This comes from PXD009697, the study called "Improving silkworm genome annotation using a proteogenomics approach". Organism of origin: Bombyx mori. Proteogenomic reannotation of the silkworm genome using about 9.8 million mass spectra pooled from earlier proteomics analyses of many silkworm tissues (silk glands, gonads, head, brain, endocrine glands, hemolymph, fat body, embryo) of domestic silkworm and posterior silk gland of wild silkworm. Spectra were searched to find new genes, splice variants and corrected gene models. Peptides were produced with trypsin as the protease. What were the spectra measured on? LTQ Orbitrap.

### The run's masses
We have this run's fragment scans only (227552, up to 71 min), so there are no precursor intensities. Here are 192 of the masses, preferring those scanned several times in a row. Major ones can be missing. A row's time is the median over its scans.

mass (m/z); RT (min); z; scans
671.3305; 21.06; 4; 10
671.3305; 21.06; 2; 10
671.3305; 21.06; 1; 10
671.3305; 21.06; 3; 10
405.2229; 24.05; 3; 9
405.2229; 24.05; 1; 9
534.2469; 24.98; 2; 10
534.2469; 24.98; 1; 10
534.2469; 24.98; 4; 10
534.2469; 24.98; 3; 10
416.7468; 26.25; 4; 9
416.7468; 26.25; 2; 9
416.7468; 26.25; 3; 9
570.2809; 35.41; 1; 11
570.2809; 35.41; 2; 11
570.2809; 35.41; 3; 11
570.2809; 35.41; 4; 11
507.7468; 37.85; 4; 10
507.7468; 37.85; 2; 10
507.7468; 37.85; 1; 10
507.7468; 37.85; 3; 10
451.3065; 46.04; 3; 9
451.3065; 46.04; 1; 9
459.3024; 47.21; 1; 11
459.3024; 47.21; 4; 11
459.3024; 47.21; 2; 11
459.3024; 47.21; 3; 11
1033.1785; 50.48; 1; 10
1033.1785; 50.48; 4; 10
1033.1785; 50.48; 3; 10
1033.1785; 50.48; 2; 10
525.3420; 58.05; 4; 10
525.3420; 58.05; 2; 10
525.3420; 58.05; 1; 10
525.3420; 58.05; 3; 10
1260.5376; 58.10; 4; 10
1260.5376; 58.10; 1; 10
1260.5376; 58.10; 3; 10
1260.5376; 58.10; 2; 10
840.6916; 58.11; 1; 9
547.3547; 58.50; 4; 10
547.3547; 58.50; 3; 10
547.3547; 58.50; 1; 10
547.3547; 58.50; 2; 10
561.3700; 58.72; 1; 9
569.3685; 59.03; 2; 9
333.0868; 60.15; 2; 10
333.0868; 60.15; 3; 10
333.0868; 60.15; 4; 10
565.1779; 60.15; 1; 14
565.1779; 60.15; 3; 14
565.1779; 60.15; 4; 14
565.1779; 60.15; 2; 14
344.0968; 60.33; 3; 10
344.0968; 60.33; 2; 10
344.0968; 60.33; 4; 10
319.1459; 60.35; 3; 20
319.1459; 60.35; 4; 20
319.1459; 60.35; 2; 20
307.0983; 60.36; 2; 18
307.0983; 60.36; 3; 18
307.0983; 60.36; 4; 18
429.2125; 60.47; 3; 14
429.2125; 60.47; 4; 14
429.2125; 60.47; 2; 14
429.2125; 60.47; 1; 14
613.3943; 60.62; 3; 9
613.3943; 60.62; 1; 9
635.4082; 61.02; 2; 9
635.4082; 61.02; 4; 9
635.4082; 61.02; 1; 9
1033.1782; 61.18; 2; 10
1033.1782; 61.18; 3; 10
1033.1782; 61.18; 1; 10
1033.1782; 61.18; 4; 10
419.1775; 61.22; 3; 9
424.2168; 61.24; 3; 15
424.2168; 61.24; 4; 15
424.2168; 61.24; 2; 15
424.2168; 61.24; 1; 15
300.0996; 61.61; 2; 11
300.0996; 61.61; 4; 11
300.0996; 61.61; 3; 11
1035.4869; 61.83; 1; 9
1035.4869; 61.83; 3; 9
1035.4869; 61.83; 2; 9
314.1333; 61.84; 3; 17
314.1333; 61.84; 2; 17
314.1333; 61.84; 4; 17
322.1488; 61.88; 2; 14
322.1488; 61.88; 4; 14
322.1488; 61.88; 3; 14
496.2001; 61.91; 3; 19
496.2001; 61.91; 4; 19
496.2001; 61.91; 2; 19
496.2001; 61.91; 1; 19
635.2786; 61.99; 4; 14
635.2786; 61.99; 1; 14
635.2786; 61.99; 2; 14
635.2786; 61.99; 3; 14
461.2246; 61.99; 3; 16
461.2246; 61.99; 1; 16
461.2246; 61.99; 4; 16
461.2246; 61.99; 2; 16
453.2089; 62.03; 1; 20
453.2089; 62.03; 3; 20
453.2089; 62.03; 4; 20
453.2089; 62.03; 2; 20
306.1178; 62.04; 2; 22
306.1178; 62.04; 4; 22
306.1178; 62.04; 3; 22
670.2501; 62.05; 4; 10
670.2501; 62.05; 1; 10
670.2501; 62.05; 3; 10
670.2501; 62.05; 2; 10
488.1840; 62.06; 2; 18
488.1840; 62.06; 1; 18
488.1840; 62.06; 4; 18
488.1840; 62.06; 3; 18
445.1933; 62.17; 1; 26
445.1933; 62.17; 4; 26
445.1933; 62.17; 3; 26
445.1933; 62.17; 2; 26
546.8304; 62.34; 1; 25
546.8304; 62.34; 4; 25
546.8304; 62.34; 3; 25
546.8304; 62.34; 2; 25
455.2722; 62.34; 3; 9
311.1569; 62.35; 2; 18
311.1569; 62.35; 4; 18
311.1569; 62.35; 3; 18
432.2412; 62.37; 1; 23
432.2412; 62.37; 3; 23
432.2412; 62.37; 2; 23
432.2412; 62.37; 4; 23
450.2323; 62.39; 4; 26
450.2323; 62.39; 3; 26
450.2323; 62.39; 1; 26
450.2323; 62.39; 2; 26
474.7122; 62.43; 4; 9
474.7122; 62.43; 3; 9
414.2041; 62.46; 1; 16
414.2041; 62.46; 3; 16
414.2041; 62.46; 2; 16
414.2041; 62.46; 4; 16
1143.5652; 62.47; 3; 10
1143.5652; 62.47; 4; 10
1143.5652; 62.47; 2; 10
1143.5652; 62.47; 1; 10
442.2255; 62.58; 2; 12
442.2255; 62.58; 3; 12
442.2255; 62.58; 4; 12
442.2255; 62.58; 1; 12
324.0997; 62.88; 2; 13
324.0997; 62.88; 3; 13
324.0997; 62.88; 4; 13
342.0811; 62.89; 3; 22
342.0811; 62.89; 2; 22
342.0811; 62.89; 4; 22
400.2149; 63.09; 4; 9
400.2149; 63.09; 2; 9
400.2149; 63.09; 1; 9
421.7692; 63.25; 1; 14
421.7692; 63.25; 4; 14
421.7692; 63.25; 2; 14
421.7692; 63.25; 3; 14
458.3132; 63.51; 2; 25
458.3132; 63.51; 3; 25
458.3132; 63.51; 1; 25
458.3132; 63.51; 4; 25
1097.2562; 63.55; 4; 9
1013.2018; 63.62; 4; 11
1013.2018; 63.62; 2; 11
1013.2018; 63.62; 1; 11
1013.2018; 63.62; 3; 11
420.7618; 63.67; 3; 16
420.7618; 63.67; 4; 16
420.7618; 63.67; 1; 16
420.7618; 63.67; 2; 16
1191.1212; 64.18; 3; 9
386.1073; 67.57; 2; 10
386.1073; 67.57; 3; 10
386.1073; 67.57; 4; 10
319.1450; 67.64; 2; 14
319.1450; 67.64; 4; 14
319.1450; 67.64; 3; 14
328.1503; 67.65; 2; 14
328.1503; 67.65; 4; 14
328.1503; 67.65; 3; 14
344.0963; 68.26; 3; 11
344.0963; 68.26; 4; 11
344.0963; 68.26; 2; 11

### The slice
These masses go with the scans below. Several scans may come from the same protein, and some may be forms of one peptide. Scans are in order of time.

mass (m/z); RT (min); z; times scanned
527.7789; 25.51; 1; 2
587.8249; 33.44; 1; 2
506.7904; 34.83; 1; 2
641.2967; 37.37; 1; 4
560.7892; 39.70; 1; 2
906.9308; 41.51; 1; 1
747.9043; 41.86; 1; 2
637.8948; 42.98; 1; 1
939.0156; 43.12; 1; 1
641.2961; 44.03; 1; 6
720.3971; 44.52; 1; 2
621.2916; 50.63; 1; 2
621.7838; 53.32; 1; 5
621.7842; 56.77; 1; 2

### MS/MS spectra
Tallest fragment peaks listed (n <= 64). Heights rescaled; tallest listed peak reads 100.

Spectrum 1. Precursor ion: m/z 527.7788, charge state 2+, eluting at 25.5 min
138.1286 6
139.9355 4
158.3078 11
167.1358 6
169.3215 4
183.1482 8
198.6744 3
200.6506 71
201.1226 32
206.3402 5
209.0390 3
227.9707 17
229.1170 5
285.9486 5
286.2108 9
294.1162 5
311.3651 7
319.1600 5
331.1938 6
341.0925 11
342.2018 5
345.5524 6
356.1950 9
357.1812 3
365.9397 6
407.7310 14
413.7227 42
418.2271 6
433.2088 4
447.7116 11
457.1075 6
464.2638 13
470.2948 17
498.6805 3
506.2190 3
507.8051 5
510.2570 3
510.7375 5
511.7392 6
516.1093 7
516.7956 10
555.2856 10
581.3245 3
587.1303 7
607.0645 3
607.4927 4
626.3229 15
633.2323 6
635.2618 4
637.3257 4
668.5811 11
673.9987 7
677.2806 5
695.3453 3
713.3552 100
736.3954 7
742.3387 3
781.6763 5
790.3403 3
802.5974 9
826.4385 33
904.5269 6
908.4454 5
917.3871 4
Identified fragments:
  319.1600 y3+ +GDK
  418.2271 y4+ +V
  555.2856 y5+ +H
  626.3229 y6+ +A
  713.3552 y7+ +S
  357.1812 y7++
  826.4385 y8+ +I
  413.7227 y8++
  229.1170 b2+ +DL
  342.2018 b3+ +I
  637.3257 b6+ +SAH
  736.3954 b7+ +V
  908.4454 b9+ +GD
  695.3453 y7-H2O+
  201.1226 a2+
Best match: DLISAHVGDK (0.99)

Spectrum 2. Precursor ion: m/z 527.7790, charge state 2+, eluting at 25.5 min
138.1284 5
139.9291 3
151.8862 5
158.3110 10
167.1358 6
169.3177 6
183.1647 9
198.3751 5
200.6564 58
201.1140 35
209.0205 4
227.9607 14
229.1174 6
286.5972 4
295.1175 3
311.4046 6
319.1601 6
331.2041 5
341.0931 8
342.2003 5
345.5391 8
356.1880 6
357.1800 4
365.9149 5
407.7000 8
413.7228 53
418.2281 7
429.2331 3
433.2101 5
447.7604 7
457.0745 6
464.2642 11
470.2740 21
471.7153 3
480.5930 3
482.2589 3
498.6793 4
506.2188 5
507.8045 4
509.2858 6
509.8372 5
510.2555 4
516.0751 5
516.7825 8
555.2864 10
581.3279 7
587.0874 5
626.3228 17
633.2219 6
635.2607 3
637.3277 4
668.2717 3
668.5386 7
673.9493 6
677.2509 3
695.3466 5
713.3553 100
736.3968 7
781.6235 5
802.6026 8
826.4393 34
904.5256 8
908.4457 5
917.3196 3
The same precursor as scan 1 and at about the same time. Shared peaks include that scan's y3+, y4+, y5+, y6+, y7+, y7++, y8+ and y8++.
Identified fragments:
  319.1601 y3+ +GDK
  418.2281 y4+ +V
  555.2864 y5+ +H
  626.3228 y6+ +A
  713.3553 y7+ +S
  357.1800 y7++
  826.4393 y8+ +I
  413.7228 y8++
  229.1174 b2+ +DL
  342.2003 b3+ +I
  429.2331 b4+ +S
  637.3277 b6+ +AH
  736.3968 b7+ +V
  908.4457 b9+ +GD
  695.3466 y7-H2O+
  482.2589 b5-H2O+
Best match: DLISAHVGDK (0.99)

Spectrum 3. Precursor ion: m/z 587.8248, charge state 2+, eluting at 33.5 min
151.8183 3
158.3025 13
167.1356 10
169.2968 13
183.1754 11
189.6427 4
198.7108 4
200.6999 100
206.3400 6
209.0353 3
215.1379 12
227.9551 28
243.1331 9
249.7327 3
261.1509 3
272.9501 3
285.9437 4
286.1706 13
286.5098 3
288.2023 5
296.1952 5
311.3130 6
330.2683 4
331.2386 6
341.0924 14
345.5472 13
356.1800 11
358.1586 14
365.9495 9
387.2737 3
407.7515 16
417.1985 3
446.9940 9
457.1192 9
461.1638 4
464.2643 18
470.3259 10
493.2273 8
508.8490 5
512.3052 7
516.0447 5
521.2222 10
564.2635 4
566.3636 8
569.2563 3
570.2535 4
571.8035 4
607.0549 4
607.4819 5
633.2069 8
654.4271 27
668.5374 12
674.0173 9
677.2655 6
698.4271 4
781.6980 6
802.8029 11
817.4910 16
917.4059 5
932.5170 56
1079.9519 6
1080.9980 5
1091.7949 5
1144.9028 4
Identified fragments:
  288.2023 y2+ +IR
  387.2737 y3+ +V
  654.4271 y6+ +APV
  817.4910 y7+ +Y
  932.5170 y8+ +D
  243.1331 b2+ +LE
  358.1586 b3+ +D
  521.2222 b4+ +Y
  566.3636 y5-NH3+
  215.1379 a2+
  493.2273 a4+
  296.1952 internal-PVV
Best match: LEDYAPVVIR (0.99)

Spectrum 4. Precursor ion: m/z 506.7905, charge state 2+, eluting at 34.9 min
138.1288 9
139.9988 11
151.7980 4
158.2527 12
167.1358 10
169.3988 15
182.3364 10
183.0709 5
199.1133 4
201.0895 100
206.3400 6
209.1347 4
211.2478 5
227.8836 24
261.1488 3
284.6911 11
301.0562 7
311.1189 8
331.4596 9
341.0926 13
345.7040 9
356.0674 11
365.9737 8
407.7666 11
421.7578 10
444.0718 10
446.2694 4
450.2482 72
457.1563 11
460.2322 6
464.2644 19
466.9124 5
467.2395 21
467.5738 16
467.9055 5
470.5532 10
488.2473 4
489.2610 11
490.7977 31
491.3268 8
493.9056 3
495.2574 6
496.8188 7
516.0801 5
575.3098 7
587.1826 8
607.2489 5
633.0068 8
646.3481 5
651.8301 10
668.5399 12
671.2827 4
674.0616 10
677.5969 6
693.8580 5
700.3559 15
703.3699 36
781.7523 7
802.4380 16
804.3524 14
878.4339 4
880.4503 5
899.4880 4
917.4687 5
Identified fragments:
  446.2694 y4+
  575.3098 y5+ +E
  646.3481 y6+ +A
  703.3699 y7+ +G
  802.4380 y8+ +V
  899.4880 y9+ +P
  450.2482 y9++
Best match: IPVGAETLGR (0.95)

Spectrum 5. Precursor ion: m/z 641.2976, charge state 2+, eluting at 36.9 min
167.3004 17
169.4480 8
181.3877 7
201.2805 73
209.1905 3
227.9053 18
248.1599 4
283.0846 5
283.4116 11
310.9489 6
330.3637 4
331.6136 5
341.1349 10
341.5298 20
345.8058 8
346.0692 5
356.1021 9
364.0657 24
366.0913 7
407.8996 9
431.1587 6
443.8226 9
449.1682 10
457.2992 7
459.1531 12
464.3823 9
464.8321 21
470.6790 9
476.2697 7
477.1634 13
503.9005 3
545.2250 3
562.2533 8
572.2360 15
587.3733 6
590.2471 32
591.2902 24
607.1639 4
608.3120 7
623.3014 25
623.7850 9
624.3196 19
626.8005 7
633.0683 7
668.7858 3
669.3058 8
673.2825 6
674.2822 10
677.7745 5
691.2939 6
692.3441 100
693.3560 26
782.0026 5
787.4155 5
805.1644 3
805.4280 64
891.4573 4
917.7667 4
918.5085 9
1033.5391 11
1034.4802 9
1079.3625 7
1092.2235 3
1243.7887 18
Identified fragments:
  248.1599 y2+ +TK
  476.2697 y4+ +DI
  692.3441 y6+ +TD
  805.4280 y7+ +L
  918.5085 y8+ +L
  1033.5391 y9+ +D
  477.1634 b4+
  590.2471 b5+ +L
  691.2939 b6+ +T
  787.4155 y7-H2O+
  346.0692 b3-H2O+
  459.1531 b4-H2O+
  572.2360 b5-H2O+
  673.2825 b6-H2O+
  449.1682 a4+
  562.2533 a5+
Best match: C[+58.0055]SDLLTDDITK (0.90)

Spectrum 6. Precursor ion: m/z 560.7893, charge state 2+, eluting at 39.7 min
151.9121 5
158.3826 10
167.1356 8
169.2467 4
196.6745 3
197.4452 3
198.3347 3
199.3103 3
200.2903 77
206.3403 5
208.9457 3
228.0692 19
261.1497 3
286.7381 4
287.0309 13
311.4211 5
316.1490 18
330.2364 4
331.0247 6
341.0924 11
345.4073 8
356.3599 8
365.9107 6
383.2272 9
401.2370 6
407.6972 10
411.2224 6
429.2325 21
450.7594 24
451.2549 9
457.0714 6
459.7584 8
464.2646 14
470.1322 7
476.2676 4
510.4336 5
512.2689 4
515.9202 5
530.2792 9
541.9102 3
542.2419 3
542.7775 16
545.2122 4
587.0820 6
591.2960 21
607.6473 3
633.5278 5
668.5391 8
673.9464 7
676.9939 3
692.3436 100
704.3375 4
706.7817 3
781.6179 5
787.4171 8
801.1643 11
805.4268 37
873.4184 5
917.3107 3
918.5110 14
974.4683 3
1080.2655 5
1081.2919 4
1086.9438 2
Compared with scan 5, this peptide measures about 161.02 Da lighter. The peaks in common include scan 5's y4+, y6+, y7+ and y8+. Shifted by that mass: scan 5's b4+ to 316.1490 (b3+ here), b5+ to 429.2325 (b4+ here), b6+ to 530.2792 (b5+ here).
Identified fragments:
  476.2676 y4+
  591.2960 y5+ +D
  692.3436 y6+ +T
  805.4268 y7+ +L
  918.5110 y8+ +L
  459.7584 y8++
  316.1490 b3+ +SDL
  429.2325 b4+ +L
  530.2792 b5+ +T
  873.4184 b8+ +DDI
  974.4683 b9+ +T
  787.4171 y7-H2O+
  411.2224 b4-H2O+
  512.2689 b5-H2O+
  401.2370 a4+
Best match: SDLLTDDITK (0.99)

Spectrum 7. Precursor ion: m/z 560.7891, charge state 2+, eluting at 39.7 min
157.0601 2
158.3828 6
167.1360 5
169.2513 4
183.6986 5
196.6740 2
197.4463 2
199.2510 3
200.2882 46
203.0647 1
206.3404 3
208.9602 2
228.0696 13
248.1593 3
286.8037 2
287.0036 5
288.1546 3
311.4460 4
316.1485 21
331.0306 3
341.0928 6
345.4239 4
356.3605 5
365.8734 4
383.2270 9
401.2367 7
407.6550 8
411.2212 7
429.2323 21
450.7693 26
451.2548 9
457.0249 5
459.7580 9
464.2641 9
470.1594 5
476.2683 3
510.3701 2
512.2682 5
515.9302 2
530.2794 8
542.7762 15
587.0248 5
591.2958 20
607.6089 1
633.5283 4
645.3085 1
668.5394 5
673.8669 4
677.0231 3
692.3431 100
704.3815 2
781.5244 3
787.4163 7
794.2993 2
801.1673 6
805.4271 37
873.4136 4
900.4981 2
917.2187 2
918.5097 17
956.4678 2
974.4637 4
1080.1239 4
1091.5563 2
Same precursor as scan 6 and at about the same time. Shared peaks include that scan's b8+, b9+, y4+, y5+, y6+, y7+, y8+ and y8++.
Identified fragments:
  248.1593 y2+ +TK
  476.2683 y4+ +DI
  591.2958 y5+ +D
  692.3431 y6+ +T
  805.4271 y7+ +L
  918.5097 y8+ +L
  459.7580 y8++
  203.0647 b2+ +SD
  316.1485 b3+ +L
  429.2323 b4+ +L
  530.2794 b5+ +T
  645.3085 b6+ +D
  873.4136 b8+ +DI
  974.4637 b9+ +T
  787.4163 y7-H2O+
  900.4981 y8-H2O+
  411.2212 b4-H2O+
  512.2682 b5-H2O+
  288.1546 a3+
  401.2367 a4+
Best match: SDLLTDDITK (0.99)

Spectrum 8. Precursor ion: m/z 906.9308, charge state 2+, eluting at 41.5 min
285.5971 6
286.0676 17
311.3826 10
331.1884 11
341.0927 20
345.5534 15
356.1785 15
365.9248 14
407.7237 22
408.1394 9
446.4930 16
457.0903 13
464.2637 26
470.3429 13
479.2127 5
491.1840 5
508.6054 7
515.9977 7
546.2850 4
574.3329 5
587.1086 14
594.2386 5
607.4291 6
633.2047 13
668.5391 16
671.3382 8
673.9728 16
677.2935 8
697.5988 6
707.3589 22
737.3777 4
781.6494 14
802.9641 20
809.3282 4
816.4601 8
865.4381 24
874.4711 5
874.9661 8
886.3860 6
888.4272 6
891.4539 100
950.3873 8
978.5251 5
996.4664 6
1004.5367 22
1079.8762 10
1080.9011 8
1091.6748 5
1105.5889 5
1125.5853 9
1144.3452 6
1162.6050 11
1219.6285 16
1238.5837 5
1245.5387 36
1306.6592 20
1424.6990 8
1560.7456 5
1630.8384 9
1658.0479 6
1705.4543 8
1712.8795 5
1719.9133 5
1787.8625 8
Identified fragments:
  546.2850 y4+
  891.4539 y7+ +PTF
  1004.5367 y8+ +L
  1105.5889 y9+ +T
  1162.6050 y10+ +G
  1219.6285 y11+ +G
  1306.6592 y12+ +S
  408.1394 b3+ +YED
  594.2386 b5+ +VS
  809.3282 b8+ +GGT
Best match: YEDVSGGTLPTFEELR (0.99)

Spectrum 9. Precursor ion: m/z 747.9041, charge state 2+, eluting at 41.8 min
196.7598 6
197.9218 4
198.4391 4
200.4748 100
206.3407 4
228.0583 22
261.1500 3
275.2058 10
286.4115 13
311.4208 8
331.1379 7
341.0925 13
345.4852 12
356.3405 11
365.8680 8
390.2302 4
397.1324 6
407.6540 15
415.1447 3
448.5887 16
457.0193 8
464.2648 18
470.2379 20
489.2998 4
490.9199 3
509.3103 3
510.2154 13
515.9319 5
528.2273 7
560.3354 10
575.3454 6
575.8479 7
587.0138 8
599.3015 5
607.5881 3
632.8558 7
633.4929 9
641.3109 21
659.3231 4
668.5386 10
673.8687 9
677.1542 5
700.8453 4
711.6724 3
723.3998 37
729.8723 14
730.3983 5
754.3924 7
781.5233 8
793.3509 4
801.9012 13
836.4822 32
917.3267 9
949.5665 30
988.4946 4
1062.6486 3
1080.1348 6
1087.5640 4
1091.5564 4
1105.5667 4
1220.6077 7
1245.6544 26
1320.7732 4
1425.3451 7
Identified fragments:
  275.2058 y2+ +KK
  390.2302 y3+ +D
  489.2998 y4+ +V
  560.3354 y5+ +A
  723.3998 y6+ +Y
  836.4822 y7+ +I
  949.5665 y8+ +L
  1062.6486 y9+ +L
  575.3454 y10++ +S
  632.8558 y11++ +D
  659.3231 b6+
  1105.5667 b10+
  1220.6077 b11+ +D
  415.1447 b4-H2O+
  528.2273 b5-H2O+
  641.3109 b6-H2O+
  754.3924 b7-H2O+
  988.4946 b9-H2O+
  1087.5640 b10-H2O+
  575.8479 y10++ isotope
Best match: ETDSLLIYAVDKK (0.99)

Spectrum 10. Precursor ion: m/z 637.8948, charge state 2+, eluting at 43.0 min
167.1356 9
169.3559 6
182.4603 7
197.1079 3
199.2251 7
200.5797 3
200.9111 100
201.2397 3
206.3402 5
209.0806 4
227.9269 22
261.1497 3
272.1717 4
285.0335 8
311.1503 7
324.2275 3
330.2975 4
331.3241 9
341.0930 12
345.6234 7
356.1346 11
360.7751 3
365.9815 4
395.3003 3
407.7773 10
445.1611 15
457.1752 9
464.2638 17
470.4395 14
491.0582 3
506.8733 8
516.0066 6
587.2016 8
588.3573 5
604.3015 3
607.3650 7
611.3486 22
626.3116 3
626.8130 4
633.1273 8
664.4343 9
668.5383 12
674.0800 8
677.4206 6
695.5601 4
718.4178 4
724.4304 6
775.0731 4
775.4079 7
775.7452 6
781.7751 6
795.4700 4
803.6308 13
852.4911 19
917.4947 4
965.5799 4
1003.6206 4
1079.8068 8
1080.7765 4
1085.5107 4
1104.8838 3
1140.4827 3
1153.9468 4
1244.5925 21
Identified fragments:
  272.1717 y2+ +PR
  611.3486 y5+ +PLE
  724.4304 y6+ +L
  795.4700 y7+ +A
  852.4911 y8+ +G
  965.5799 y9+ +L
  588.3573 y11++ +PL
  664.4343 b7+
  1003.6206 b10+ +PLE
Best match: VPLLGALPLEPR (0.90)

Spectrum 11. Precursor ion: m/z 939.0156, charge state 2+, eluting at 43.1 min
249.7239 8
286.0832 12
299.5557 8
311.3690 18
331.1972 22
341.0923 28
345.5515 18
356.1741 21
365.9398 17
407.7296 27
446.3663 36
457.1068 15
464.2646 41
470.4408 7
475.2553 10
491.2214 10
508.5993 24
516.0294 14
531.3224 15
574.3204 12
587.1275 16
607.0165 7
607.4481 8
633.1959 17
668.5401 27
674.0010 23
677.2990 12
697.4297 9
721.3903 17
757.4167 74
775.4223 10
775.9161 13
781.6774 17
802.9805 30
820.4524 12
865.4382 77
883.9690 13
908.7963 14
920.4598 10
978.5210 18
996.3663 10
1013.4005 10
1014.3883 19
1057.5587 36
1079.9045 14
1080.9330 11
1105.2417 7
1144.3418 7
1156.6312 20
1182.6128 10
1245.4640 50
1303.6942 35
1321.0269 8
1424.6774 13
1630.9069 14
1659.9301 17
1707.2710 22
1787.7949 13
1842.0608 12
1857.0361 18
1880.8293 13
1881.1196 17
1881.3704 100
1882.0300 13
Identified fragments:
  531.3224 y5+
  757.4167 y7+ +PQ(deam)
  1057.5587 y10+ +DGK
  1156.6312 y11+ +V
  1303.6942 y12+ +F
  775.4223 y14++ +FV
  475.2553 b4+
  574.3204 b5+ +V
  721.3903 b6+ +F
  820.4524 b7+ +V
Best match: DLVFVFVDGKPQ(deam)GVLSR (0.85) or none of these (0.15)

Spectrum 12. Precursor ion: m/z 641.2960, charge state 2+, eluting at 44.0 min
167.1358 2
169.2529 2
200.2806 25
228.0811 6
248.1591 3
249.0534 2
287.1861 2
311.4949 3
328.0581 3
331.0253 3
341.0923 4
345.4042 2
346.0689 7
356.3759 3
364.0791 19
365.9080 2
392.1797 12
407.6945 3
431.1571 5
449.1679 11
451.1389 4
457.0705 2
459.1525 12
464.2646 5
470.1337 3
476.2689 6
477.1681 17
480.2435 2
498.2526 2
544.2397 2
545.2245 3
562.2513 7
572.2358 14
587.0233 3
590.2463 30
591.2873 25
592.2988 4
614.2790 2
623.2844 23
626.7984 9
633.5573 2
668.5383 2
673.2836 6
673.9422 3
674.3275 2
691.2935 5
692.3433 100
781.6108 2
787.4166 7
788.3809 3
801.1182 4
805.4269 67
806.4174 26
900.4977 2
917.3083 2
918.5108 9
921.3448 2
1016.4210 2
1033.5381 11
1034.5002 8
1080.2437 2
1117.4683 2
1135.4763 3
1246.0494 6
Same precursor as scan 5, but 7 min later. Shared peaks include that scan's b5+, b6+, y2+, y4+, y6+, y7+, y8+ and y9+.
Identified fragments:
  248.1591 y2+ +TK
  476.2689 y4+ +DI
  692.3433 y6+ +TD
  805.4269 y7+ +L
  918.5108 y8+ +L
  1033.5381 y9+ +D
  249.0534 b2+ +C[+58.0055]S
  364.0791 b3+ +D
  590.2463 b5+ +LL
  691.2935 b6+ +T
  921.3448 b8+ +DD
  1135.4763 b10+ +IT
  674.3275 y6-H2O+
  787.4166 y7-H2O+
  900.4977 y8-H2O+
  346.0689 b3-H2O+
  459.1525 b4-H2O+
  572.2358 b5-H2O+
  673.2836 b6-H2O+
  1016.4210 b9-H2O+
  1117.4683 b10-H2O+
  562.2513 a5+
Best match: C[+58.0055]SDLLTDDITK (0.90)

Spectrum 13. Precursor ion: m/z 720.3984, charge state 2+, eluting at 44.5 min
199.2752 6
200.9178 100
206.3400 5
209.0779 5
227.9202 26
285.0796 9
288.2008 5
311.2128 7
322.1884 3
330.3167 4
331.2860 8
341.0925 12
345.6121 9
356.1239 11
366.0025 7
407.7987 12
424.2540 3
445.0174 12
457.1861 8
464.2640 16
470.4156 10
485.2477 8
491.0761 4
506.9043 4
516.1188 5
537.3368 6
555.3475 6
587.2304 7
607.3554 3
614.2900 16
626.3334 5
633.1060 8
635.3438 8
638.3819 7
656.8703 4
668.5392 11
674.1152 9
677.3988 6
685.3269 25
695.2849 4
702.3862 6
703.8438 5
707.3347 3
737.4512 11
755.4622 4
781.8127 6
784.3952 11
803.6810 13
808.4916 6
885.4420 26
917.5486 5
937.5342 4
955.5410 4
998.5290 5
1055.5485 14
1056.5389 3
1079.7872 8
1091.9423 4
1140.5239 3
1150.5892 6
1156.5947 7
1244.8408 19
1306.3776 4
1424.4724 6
Identified fragments:
  322.1884 y2+ +FR
  485.2477 y3+ +Y
  614.2900 y4+ +E
  685.3269 y5+ +A
  784.3952 y6+ +V
  885.4420 y7+ +T
  998.5290 y8+ +L
  1055.5485 y9+ +G
  1156.5947 y10+ +T
  635.3438 y11++ +L
  555.3475 b6+
  755.4622 b8+ +TV
  955.5410 b10+ +AE
  626.3334 y11-H2O++
  424.2540 b5-H2O+
  537.3368 b6-H2O+
  638.3819 b7-H2O+
  737.4512 b8-H2O+
  808.4916 b9-H2O+
  937.5342 b10-H2O+
Best match: VALTGLTVAEYFR (0.99)

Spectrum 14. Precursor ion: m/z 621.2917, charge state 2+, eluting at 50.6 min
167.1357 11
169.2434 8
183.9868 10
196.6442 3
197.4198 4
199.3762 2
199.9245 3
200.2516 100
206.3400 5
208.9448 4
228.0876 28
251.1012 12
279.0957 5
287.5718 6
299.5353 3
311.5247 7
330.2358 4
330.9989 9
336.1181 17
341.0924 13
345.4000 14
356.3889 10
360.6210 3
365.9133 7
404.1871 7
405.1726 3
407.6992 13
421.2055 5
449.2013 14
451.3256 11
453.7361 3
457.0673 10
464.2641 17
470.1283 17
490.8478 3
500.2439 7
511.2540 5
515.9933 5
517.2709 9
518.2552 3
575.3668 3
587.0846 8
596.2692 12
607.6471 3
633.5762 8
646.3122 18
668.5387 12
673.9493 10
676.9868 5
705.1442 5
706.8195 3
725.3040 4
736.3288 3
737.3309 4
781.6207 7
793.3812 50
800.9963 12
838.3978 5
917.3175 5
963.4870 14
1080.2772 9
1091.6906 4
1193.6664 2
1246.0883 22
Identified fragments:
  404.1871 y3+ +NDR
  517.2709 y4+ +I
  646.3122 y5+ +Q(deam)
  793.3812 y6+ +F
  453.7361 y7++ +L
  963.4870 y8+ +G
  279.0957 b2+ +DY
  336.1181 b3+ +G
  449.2013 b4+ +L
  596.2692 b5+ +F
  725.3040 b6+ +Q(deam)
  838.3978 b7+ +I
  500.2439 y4-NH3+
  251.1012 a2+
  421.2055 a4+
Best match: DYGLFQ(deam)INDR (0.99)

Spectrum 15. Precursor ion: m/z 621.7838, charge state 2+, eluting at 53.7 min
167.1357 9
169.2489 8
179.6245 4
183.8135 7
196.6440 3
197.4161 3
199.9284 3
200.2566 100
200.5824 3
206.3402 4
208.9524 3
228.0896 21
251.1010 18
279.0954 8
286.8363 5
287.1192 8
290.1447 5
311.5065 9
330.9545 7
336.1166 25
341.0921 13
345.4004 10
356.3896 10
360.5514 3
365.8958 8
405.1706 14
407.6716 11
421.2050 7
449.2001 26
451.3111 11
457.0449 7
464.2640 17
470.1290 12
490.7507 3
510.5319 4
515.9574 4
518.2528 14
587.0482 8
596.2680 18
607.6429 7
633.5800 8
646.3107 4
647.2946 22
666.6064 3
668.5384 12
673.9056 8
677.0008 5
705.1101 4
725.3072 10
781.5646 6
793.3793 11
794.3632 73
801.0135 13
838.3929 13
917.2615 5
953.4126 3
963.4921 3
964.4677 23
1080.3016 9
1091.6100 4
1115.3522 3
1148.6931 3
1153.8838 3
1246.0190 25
Compared with scan 14, this peptide measures about 0.98 Da heavier. Recurring here: that scan's b2+, b3+, b4+, b5+, b6+ and b7+. Moved by the same mass: scan 14's y3+ to 405.1706, y4+ to 518.2528, y5+ to 647.2946, y6+ to 794.3632, y8+ to 964.4677.
Identified fragments:
  290.1447 y2+ +DR
  405.1706 y3+ +N(deam)
  518.2528 y4+ +I
  647.2946 y5+ +Q(deam)
  794.3632 y6+ +F
  964.4677 y8+ +GL
  279.0954 b2+ +DY
  336.1166 b3+ +G
  449.2001 b4+ +L
  596.2680 b5+ +F
  725.3072 b6+ +Q(deam)
  838.3929 b7+ +I
  953.4126 b8+ +N(deam)
  251.1010 a2+
  421.2050 a4+
Best match: DYGLFQ(deam)IN(deam)DR (0.99)

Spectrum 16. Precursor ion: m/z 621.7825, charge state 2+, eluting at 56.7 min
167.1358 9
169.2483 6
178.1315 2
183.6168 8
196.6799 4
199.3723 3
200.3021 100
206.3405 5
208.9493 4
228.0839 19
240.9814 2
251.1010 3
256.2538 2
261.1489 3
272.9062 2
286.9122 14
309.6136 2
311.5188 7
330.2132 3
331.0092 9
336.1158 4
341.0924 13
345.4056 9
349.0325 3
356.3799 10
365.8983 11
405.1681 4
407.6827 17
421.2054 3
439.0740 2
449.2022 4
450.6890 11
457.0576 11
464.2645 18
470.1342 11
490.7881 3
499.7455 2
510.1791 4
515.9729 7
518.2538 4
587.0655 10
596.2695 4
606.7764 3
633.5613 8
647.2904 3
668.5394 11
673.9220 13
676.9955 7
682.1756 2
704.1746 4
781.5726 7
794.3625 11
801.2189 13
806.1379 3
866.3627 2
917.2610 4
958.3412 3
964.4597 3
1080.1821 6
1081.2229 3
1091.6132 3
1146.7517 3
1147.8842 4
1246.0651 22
The same precursor as scan 15, but 3 min later. Recurring here: that scan's b3+, b4+, b5+, y3+, y4+, y5+, y6+ and y8+.
Identified fragments:
  405.1681 y3+ +N(deam)DR
  518.2538 y4+ +I
  647.2904 y5+ +Q(deam)
  794.3625 y6+ +F
  964.4597 y8+ +GL
  336.1158 b3+ +DYG
  449.2022 b4+ +L
  596.2695 b5+ +F
  251.1010 a2+
  421.2054 a4+
Best match: DYGLFQ(deam)IN(deam)DR (0.70) or none of these (0.30)

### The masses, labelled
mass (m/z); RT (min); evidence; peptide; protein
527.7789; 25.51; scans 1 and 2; DLISAHVGDK; Beta-galactosidase (A0A8R2R023)
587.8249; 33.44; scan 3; LEDYAPVVIR; Beta-galactosidase (A0A8R2R023)
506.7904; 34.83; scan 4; IPVGAETLGR; ATP synthase subunit beta (Q1HPT1)
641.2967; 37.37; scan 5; C[+58.0055]SDLLTDDITK; Lysozyme (P48816)
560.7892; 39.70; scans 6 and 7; SDLLTDDITK; Lysozyme (P48816)
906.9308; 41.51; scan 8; YEDVSGGTLPTFEELR; Beta-galactosidase (A0A8R2R023)
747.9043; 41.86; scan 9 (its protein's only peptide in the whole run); ETDSLLIYAVDKK; Uncharacterized protein (A0A8R2ARY0) (rests on one peptide)
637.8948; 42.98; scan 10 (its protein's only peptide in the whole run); VPLLGALPLEPR; Cytosolic Fe-S cluster assembly factor NUBP1 homolog (A0A8R2QUW3) (rests on one peptide)
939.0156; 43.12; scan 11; DLVFVFVDGKPQ(deam)GVLSR; Beta-galactosidase (A0A8R2R023)
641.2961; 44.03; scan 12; C[+58.0055]SDLLTDDITK; Lysozyme (P48816)
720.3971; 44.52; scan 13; VALTGLTVAEYFR; ATP synthase subunit beta (Q1HPT1)
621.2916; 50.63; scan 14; DYGLFQ(deam)INDR; Lysozyme (P48816)
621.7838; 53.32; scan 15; DYGLFQ(deam)IN(deam)DR; Lysozyme (P48816)
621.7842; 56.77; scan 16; DYGLFQ(deam)IN(deam)DR (uncertain); Lysozyme (P48816), if the peptide is right

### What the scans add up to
- Scans 1, 2, 3, 8 and 11: 4 peptides of Beta-galactosidase (100302607, A0A8R2R023). These scans cover residues 20-29, 221-230, 416-431 and 457-473 of its 2942 residues.
- Scans 4 and 13: 2 peptides of ATP synthase subunit beta (Q1HPT1). These scans cover residues 123-132 and 271-283 of its 516 residues.
- Scans 5, 6, 7, 12, 14 and 15: 3 peptides of Lysozyme (P48816). These scans cover residues 67-76 and 93-103 of its 137 residues. Scan 16 may belong here too.